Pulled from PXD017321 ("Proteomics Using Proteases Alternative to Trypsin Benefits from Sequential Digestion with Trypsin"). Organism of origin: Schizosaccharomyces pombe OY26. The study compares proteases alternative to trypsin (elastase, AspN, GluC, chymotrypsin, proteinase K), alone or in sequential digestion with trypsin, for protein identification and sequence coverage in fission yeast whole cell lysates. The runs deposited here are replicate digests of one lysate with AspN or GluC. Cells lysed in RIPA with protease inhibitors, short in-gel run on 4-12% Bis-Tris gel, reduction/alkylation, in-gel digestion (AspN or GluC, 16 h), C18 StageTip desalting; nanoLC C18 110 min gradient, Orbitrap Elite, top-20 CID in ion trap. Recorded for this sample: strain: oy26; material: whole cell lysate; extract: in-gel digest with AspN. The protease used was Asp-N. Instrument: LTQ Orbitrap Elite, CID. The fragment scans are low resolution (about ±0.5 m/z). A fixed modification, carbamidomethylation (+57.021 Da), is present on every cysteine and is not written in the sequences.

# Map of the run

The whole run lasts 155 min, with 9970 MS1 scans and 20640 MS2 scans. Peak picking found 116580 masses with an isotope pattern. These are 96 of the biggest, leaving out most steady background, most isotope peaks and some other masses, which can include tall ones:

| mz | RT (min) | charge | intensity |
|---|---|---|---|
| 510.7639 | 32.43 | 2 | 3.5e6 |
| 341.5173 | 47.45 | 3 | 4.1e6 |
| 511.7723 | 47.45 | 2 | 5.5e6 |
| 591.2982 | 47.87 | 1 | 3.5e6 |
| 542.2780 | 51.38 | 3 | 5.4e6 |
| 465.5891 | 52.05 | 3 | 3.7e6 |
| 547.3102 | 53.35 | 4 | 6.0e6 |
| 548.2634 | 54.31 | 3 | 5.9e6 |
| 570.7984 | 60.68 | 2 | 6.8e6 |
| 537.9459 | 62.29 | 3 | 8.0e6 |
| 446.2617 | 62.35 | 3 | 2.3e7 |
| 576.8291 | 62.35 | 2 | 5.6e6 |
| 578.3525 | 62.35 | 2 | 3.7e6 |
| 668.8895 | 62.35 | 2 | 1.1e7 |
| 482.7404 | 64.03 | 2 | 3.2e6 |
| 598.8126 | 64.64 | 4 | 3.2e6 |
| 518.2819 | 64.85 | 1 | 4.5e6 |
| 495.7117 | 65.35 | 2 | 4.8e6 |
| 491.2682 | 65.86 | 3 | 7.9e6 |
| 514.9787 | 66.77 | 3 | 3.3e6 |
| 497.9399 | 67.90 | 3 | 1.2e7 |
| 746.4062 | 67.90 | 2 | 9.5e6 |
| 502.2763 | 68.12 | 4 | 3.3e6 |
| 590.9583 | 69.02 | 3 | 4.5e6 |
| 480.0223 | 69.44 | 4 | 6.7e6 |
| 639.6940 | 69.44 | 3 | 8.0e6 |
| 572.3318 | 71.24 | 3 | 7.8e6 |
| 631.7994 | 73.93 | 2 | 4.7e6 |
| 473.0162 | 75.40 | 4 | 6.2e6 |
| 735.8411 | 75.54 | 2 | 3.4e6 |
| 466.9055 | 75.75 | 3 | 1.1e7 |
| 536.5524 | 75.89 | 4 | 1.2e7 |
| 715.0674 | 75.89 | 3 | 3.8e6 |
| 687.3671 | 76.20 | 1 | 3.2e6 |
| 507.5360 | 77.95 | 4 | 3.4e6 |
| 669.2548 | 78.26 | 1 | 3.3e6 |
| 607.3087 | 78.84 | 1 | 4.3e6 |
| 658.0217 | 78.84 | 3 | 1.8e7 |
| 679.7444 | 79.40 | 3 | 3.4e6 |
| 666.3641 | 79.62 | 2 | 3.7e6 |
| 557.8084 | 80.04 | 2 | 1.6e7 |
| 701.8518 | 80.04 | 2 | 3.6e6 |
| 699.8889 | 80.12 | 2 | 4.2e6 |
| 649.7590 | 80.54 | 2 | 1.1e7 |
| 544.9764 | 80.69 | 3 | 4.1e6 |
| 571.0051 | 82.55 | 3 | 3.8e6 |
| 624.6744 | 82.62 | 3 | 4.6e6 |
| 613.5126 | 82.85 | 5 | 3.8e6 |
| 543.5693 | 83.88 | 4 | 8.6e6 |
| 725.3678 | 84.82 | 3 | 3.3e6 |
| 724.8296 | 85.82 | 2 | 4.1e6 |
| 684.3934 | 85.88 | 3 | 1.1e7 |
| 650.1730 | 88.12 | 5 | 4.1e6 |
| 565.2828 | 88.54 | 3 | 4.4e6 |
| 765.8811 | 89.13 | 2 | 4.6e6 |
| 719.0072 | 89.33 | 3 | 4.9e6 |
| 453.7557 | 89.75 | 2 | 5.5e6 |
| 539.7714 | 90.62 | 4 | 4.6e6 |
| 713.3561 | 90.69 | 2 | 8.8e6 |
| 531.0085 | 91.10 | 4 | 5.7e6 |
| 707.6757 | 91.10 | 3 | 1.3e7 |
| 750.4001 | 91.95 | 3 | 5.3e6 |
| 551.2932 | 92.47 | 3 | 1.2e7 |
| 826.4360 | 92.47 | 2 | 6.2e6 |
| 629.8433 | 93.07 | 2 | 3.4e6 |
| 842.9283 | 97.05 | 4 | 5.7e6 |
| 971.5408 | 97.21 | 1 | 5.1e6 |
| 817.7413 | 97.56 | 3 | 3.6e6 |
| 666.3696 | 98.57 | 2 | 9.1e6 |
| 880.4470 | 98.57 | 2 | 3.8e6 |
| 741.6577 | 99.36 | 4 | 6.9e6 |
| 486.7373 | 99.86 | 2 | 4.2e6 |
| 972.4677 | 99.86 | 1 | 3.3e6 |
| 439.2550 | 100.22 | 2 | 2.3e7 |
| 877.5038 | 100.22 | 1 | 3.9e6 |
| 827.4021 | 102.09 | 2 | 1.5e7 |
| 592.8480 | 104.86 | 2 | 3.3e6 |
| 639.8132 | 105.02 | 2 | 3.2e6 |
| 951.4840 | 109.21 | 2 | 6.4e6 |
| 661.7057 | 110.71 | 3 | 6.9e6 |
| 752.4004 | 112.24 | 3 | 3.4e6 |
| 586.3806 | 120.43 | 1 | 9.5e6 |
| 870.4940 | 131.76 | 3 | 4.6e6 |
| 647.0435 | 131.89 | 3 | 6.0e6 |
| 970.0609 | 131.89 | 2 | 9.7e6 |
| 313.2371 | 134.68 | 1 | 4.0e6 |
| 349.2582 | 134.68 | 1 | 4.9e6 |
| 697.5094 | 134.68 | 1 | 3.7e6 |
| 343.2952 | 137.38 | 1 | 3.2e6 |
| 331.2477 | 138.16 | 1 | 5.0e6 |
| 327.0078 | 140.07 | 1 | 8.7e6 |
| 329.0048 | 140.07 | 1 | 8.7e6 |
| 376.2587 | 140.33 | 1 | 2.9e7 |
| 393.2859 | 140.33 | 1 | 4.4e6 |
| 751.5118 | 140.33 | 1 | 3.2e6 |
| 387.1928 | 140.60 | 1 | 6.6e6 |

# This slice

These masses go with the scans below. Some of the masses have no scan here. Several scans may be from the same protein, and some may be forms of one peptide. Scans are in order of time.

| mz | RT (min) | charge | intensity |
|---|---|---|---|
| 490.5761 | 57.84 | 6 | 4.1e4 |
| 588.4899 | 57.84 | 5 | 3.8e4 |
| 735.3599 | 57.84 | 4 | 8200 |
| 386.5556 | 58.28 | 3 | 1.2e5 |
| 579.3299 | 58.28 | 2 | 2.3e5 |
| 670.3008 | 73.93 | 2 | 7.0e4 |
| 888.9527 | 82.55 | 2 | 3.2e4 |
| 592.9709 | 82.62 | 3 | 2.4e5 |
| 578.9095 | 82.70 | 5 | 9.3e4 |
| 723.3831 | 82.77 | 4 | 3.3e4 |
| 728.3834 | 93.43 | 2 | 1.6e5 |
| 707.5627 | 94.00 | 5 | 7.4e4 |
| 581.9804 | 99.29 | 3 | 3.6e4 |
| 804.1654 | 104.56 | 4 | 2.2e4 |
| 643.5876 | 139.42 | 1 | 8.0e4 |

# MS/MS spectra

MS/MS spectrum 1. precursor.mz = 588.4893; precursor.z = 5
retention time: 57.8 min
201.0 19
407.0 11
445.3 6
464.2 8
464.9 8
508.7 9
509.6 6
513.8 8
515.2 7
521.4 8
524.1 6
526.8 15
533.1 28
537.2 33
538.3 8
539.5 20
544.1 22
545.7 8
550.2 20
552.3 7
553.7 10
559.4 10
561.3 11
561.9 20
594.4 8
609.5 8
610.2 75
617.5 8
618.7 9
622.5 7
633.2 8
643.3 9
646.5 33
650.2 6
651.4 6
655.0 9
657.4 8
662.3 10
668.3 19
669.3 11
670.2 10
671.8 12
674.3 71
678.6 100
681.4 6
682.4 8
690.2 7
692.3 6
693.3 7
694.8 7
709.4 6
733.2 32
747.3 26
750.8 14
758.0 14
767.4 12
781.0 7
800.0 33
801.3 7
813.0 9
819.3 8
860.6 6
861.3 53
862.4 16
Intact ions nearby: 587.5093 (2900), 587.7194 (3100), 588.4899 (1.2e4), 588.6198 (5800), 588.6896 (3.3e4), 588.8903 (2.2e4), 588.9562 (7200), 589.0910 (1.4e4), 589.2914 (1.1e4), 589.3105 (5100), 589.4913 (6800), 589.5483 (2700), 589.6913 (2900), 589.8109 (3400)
Peaks accounted for:
* 537.2 = y4
* 668.3 = y5 +M
* 767.4 = y6 +V
* 464.2 = y7^2 +C
* 561.3 = y9^2 +GH
* 747.3 = y12^2 +NCP
* 678.6 = y17^3
* 545.7 = b9^2
* 781.0 = b13^2
* 758.0 = b19^3
* 650.2 = y5-18
* 201.0 = a2
* 610.2 = b10^2 or y10^2
* 538.3 = y4 iso1
* 669.3 = y5 iso1
Assignment: DIEKEKYALKPMNCPGHCVMFKSR - 0.99

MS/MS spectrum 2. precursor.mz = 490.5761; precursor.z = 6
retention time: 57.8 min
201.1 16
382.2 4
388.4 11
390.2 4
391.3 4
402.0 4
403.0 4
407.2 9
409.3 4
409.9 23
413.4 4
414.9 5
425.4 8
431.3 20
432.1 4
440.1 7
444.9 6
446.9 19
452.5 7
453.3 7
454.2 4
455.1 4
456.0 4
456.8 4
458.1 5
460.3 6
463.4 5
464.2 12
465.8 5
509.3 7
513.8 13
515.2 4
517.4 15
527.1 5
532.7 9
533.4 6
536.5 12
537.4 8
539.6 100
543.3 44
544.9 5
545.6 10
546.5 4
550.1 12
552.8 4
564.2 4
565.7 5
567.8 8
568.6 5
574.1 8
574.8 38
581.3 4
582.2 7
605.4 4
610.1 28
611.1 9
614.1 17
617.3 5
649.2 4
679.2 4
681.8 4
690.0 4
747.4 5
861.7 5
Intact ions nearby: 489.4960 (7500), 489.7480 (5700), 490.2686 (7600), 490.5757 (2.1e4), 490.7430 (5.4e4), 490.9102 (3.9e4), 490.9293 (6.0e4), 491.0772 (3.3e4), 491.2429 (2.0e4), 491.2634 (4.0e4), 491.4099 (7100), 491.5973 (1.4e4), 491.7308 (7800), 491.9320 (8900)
Peaks accounted for:
* 390.2 = y3 +KSR
* 464.2 = y7^2
* 532.7 = y8^2 +H
* 201.1 = a2
* 610.1 = b10^2 or y10^2
Assignment: DIEKEKYALKPMNCPGHCVMFKSR - 0.90

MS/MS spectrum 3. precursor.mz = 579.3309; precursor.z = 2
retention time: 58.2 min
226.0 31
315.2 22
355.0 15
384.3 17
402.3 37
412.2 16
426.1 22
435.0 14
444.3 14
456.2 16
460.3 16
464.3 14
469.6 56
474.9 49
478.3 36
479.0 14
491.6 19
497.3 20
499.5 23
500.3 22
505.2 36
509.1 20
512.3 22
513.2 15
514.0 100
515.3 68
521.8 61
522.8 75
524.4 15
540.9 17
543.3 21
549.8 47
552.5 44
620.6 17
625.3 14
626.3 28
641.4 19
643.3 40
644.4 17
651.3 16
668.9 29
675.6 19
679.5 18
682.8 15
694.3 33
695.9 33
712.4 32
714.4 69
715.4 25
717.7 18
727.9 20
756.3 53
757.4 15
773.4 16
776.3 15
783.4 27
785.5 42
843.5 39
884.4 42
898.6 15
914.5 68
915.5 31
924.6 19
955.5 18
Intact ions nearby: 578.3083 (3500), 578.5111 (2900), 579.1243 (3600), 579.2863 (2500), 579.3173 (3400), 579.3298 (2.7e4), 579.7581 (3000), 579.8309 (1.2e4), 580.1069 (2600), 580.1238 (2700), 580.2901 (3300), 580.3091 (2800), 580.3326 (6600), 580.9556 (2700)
Peaks accounted for:
* 402.3 = y4
* 515.3 = y5 +L
* 643.3 = y6 +Q
* 714.4 = y7 +A
* 843.5 = y8 +E
* 914.5 = y9 +A
* 521.8 = y10^2 +K
* 315.2 = b3 +DKA
* 756.3 = b7
* 884.4 = b8 +K
* 955.5 = b9 +A
* 478.3 = b9^2
* 514.0 = b10^2 +A
* 384.3 = y4-18
* 226.0 = b2-18
* 426.1 = b4-18
* 497.3 = b5-18 or y5-18
* 625.3 = b6-18 or y6-18
* 626.3 = y6-17 or b6-17
* 644.4 = y6 iso1
* 715.4 = y7 iso1
* 757.4 = b7 iso1
* 915.5 = y9 iso1
Assignment: DKAEAQLKAAL - 0.99

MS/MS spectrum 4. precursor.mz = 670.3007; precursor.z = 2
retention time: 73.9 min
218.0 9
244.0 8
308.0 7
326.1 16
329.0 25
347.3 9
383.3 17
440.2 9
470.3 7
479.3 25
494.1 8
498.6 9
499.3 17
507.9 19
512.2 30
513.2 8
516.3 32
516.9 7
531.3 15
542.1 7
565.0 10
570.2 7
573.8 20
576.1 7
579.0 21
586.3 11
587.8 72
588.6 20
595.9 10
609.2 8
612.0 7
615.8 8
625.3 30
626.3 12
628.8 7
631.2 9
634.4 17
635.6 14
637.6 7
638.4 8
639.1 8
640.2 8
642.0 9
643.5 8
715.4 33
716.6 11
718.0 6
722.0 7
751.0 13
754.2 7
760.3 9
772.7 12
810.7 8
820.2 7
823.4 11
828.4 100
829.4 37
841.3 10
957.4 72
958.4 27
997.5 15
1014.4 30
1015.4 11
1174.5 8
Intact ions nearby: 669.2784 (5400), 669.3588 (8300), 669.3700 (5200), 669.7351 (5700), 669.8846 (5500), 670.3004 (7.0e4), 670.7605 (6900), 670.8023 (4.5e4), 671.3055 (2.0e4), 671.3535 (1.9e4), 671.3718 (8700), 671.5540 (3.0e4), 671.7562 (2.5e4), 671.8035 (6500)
Peaks accounted for:
* 383.3 = y3 +GCF
* 512.2 = y4 +E
* 625.3 = y5 +I
* 754.2 = y6 +E
* 841.3 = y7 +S
* 997.5 = y8 +R
* 244.0 = b2 +DQ
* 499.3 = b4 +VR
* 586.3 = b5 +S
* 715.4 = b6 +E
* 828.4 = b7 +I
* 957.4 = b8 +E
* 479.3 = b8^2
* 1014.4 = b9 +G
* 507.9 = b9^2
* 1174.5 = b10 +C
* 587.8 = b10^2
* 308.0 = y2-18
* 494.1 = y4-18
* 823.4 = y7-18
* 326.1 = y2 or b3-17
* 513.2 = y4 iso1
* 626.3 = y5 iso1
* 716.6 = b6 iso1
* 829.4 = b7 iso1
* 958.4 = b8 iso1
* 1015.4 = b9 iso1
Assignment: DQVRSEIEGCF - 0.99

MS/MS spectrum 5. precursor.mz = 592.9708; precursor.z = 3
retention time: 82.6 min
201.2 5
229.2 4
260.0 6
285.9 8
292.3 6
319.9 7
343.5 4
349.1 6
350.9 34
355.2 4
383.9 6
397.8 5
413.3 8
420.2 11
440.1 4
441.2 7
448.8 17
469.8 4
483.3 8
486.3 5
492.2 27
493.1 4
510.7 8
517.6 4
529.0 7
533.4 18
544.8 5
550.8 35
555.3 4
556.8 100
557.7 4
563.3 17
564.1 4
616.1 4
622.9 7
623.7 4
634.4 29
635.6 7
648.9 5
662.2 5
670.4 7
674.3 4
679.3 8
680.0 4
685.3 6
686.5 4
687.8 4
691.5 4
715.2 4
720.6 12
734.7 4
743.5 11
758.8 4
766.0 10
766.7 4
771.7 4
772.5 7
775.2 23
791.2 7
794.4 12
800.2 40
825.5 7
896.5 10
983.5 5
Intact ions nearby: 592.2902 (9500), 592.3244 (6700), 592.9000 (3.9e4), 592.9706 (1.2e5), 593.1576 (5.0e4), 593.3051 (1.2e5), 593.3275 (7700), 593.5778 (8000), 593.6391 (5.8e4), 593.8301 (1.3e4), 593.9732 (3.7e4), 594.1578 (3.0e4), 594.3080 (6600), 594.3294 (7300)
Peaks accounted for:
* 420.2 = y3 +KLC
* 533.4 = y4 +L
* 634.4 = y5 +T
* 794.4 = y6 +C
* 441.2 = y7^2 +S
* 775.2 = y13^2
* 229.2 = b2 +DL
* 486.3 = b4 +TR
* 825.5 = b7 +PLE
* 413.3 = b7^2
* 896.5 = b8 +A
* 448.8 = b8^2
* 983.5 = b9 +S
* 492.2 = b9^2
* 622.9 = b11^2 +CT
* 743.5 = b13^2 +LK
* 800.2 = b14^2 +L
* 766.0 = y13-18^2
* 563.3 = b10-18^2
* 201.2 = a2
* 679.3 = b12^2 or b6-17
* 635.6 = y5 iso1
Assignment: DLTRPLEASCTLKLC - 0.99

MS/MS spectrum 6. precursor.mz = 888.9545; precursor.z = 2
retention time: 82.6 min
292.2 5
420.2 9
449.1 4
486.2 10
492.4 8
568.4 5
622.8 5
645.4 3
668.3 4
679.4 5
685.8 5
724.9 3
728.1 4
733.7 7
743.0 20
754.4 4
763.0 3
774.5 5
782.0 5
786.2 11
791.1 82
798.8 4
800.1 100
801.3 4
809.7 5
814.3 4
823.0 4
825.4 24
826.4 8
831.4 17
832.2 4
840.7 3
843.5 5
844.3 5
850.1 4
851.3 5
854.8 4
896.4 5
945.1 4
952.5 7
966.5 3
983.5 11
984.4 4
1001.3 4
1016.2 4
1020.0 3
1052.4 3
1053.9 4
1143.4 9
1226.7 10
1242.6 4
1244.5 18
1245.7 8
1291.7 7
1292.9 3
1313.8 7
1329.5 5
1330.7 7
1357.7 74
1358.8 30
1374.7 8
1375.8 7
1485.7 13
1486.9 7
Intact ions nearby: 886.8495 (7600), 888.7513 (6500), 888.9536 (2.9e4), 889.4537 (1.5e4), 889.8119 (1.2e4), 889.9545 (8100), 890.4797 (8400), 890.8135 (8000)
Same neutral mass as scan 5, at another charge and at about the same time. Recurring here: that scan's b4, b7, b8, b9, b9^2, b14^2 and y3.
Peaks accounted for:
* 292.2 = y2 +LC
* 420.2 = y3 +K
* 952.5 = y8
* 1291.7 = y11 +PLE
* 831.4 = y14^2 +LTR
* 486.2 = b4
* 825.4 = b7 +PLE
* 896.4 = b8 +A
* 983.5 = b9 +S
* 492.4 = b9^2
* 1143.4 = b10 +C
* 1244.5 = b11 +T
* 1357.7 = b12 +L
* 1485.7 = b13 +K
* 800.1 = b14^2 +L
* 679.4 = b6-17
* 966.5 = b9-17
* 1226.7 = b11-18
* 791.1 = b14-18^2
* 668.3 = a6
* 826.4 = b7 iso1
* 984.4 = b9 iso1
* 1245.7 = b11 iso1
* 1292.9 = y11 iso1
* 1358.8 = b12 iso1
* 1486.9 = b13 iso1
Assignment: DLTRPLEASCTLKLC - 0.99

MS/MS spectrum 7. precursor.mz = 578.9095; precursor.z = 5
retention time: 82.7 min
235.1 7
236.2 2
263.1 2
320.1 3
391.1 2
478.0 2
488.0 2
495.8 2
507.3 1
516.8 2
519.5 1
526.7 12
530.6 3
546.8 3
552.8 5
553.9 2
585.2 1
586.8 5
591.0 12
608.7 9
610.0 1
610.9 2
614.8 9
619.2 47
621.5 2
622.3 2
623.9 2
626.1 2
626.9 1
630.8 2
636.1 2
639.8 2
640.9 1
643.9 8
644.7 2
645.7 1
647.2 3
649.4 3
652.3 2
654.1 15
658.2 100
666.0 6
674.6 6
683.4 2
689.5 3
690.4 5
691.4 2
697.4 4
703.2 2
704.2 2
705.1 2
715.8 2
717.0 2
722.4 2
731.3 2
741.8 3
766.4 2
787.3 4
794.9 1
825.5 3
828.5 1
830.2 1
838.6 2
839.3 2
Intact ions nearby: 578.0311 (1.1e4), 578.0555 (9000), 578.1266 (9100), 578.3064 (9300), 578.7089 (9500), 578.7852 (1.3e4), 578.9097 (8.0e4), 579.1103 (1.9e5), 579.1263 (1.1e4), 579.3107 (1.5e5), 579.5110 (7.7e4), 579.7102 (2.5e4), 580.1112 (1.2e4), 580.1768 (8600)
Peaks accounted for:
* 263.1 = b2 +DF
* 320.1 = b3 +G
* 825.5 = b7
* 235.1 = a2
* 608.7 = y16^3 or b10^2
Assignment: DFGVLHRNEFSGALSGLTRVRRFQQ - 0.99

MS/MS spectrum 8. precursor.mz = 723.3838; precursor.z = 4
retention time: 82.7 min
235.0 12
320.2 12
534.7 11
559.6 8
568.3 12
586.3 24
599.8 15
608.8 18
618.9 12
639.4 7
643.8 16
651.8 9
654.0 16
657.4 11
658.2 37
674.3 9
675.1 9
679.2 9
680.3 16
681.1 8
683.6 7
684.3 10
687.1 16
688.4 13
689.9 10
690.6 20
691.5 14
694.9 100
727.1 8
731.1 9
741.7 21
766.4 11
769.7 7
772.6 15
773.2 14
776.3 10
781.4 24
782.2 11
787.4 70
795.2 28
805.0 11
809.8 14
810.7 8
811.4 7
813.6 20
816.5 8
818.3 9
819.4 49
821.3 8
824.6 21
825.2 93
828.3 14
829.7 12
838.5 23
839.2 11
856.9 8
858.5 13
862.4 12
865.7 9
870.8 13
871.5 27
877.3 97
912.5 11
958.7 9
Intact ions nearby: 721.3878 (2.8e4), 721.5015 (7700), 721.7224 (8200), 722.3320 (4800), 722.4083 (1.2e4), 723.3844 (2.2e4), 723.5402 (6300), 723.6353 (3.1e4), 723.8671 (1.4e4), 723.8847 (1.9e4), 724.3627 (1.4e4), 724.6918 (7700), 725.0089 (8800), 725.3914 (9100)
Peaks accounted for:
* 731.1 = y12^2
* 766.4 = y13^2 +A
* 795.2 = y14^2 +G
* 838.5 = y15^2 +S
* 787.4 = y20^3
* 320.2 = b3 +DFG
* 680.3 = b12^2
* 772.6 = b14^2 +AL
* 235.0 = a2
* 825.2 = y21^3 or b7
Assignment: DFGVLHRNEFSGALSGLTRVRRFQQ - 0.99

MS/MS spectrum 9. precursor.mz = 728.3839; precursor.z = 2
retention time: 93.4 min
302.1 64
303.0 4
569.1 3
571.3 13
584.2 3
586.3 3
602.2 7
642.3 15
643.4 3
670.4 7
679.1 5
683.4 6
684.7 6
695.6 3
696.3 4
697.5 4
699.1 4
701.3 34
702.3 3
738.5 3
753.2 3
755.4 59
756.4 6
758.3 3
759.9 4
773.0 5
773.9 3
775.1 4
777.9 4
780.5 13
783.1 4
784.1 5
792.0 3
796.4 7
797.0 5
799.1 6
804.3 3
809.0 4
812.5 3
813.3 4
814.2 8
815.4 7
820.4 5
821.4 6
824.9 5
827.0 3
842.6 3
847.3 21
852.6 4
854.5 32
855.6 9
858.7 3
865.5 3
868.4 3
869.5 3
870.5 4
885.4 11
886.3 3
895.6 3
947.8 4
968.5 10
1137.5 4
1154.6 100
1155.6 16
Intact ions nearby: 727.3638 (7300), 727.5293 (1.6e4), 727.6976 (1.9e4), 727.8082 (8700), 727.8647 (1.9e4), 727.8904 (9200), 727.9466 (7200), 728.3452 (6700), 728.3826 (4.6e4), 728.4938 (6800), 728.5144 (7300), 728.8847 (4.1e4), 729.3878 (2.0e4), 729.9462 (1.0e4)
Peaks accounted for:
* 302.1 = y2 +PW
* 602.2 = y5 +NGE
* 701.3 = y6 +V
* 814.2 = y7 +I
* 885.4 = y8 +A
* 571.3 = b5
* 642.3 = b6 +A
* 755.4 = b7 +I
* 854.5 = b8 +V
* 968.5 = b9 +N
* 1154.6 = b11 +GE
* 584.2 = y5-18
* 796.4 = y7-18
* 868.4 = y8-17
* 1137.5 = b11-17
* 643.4 = b6 iso1
* 702.3 = y6 iso1
* 756.4 = b7 iso1
* 855.6 = b8 iso1
* 886.3 = y8 iso1
* 1155.6 = b11 iso1
Assignment: DRVTVAIVNGEPW - 0.99

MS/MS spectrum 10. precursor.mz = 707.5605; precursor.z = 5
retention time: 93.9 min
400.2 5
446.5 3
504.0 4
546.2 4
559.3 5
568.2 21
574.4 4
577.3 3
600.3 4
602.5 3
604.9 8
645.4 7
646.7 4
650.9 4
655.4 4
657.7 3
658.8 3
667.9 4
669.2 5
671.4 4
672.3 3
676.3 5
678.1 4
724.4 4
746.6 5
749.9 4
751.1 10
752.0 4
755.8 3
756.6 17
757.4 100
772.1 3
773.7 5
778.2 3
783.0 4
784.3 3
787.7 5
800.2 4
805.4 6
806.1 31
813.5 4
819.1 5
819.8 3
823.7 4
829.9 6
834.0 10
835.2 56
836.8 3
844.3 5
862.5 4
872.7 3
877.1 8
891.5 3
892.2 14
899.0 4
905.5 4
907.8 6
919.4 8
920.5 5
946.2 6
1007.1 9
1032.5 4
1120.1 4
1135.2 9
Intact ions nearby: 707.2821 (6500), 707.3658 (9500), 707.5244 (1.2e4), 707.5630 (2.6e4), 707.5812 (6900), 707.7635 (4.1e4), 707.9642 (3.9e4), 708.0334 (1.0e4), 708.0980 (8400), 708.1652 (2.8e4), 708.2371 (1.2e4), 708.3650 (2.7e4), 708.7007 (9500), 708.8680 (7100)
Peaks accounted for:
* 645.4 = y6
* 905.5 = y8 +FL
* 568.2 = y10^2 +KT
* 806.1 = y20^3
* 835.2 = y21^3 +S
* 600.3 = b5
* 862.5 = b7 +VY
* 919.4 = b8 +G
* 1032.5 = b9 +I
* 877.1 = b22^3
* 751.1 = y19-18^3 or y19-17^3
* 920.5 = b8 iso1
Assignment: DSLQRVYGISFPDNKQMQEYKTFLAEAAKR - 0.99

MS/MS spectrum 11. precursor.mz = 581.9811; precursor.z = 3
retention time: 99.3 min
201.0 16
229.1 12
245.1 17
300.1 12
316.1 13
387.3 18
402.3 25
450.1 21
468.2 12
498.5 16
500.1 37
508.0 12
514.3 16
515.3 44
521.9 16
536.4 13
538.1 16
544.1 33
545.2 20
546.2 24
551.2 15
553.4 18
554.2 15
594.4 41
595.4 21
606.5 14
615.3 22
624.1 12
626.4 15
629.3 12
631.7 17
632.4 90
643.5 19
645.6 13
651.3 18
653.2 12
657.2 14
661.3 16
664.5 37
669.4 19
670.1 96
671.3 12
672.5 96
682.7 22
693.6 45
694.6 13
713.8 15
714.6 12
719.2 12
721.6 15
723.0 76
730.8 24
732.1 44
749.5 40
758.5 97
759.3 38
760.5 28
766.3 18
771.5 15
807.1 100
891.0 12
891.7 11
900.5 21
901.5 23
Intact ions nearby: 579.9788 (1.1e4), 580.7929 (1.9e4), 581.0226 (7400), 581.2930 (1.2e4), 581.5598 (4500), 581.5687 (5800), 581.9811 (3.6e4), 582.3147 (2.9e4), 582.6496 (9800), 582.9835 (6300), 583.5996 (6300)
Against scan 3, the neutral mass is about 586.27 Da heavier. Recurring here: that scan's y4, y5, y6 and y10^2. Shifted by that mass, divided by the ion's charge: that scan's b3 to 901.5 (b8 here), b9^2 to 771.5 (b14^2 here), b10^2 to 807.1 (b15^2 here).
Peaks accounted for:
* 402.3 = y4
* 515.3 = y5 +L
* 643.5 = y6 +Q
* 521.9 = y10^2
* 672.5 = y12^2 +WD
* 723.0 = y13^2 +T
* 758.5 = y14^2 +A
* 229.1 = b2 +DL
* 300.1 = b3 +A
* 901.5 = b8
* 551.2 = b10^2 +EA
* 615.3 = b11^2 +Q
* 771.5 = b14^2 +LKA
* 807.1 = b15^2 +A
* 626.4 = y6-17
Assignment: DLATWDKAEAQLKAAL - 0.99

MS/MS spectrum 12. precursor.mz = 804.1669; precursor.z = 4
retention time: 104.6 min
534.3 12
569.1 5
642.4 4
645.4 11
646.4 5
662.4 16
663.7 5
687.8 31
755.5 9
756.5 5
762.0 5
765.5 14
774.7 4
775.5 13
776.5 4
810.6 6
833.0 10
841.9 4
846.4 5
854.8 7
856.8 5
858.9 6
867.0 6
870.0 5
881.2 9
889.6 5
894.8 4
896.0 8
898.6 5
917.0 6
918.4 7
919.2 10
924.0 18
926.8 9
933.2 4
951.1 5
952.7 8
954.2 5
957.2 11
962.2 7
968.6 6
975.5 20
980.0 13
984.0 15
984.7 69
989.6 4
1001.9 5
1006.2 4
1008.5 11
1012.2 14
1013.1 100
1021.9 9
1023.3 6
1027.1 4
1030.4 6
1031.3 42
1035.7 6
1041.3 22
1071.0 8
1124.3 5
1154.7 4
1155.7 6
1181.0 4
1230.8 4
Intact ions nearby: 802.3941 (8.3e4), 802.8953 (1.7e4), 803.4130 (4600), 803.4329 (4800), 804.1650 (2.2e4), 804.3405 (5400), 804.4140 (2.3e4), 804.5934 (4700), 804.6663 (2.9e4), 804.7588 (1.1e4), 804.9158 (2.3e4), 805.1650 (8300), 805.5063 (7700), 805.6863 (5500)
Compared with scan 9, this peptide measures about 1757.89 Da heavier. Recurring here: that scan's b6, b7, b9 and b11.
Peaks accounted for:
* 952.7 = y8
* 687.8 = y17^3
* 642.4 = b6
* 755.5 = b7 +I
* 968.6 = b9 +VN
* 1154.7 = b11 +GE
* 962.2 = b17^2
* 1008.5 = b10-17
* 756.5 = b7 iso1
Assignment: DRVTVAIVNGEPWDLTRPLEASCTLKLC - 0.90

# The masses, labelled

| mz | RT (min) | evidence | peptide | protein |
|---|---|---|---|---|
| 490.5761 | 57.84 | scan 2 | DIEKEKYALKPMNCPGHCVMFKSR | ths1 |
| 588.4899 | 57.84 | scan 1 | DIEKEKYALKPMNCPGHCVMFKSR | ths1 |
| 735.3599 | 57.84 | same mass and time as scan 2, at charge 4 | DIEKEKYALKPMNCPGHCVMFKSR | ths1 |
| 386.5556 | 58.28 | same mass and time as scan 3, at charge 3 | DKAEAQLKAAL | ths1 |
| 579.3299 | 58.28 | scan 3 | DKAEAQLKAAL | ths1 |
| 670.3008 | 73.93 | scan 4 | DQVRSEIEGCF | ths1 |
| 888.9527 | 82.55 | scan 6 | DLTRPLEASCTLKLC | ths1 |
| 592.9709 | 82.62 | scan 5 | DLTRPLEASCTLKLC | ths1 |
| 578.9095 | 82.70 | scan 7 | DFGVLHRNEFSGALSGLTRVRRFQQ | ths1 |
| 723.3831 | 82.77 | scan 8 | DFGVLHRNEFSGALSGLTRVRRFQQ | ths1 |
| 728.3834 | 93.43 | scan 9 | DRVTVAIVNGEPW | ths1 |
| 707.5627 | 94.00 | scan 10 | DSLQRVYGISFPDNKQMQEYKTFLAEAAKR | ths1 |
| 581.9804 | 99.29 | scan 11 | DLATWDKAEAQLKAAL | ths1 |
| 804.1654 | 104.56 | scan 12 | DRVTVAIVNGEPWDLTRPLEASCTLKLC | ths1 |
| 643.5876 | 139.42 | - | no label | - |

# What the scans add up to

- Scans 1, 2, 3, 4, 5, 6, 7, 8, 9, 10, 11 and 12: 9 peptides of Threonine--tRNA ligase, cytoplasmic (ths1, P87144). These scans cover residues 81-108, 260-289, 368-391, 404-428, 438-448 and 477-492 of its 703 residues.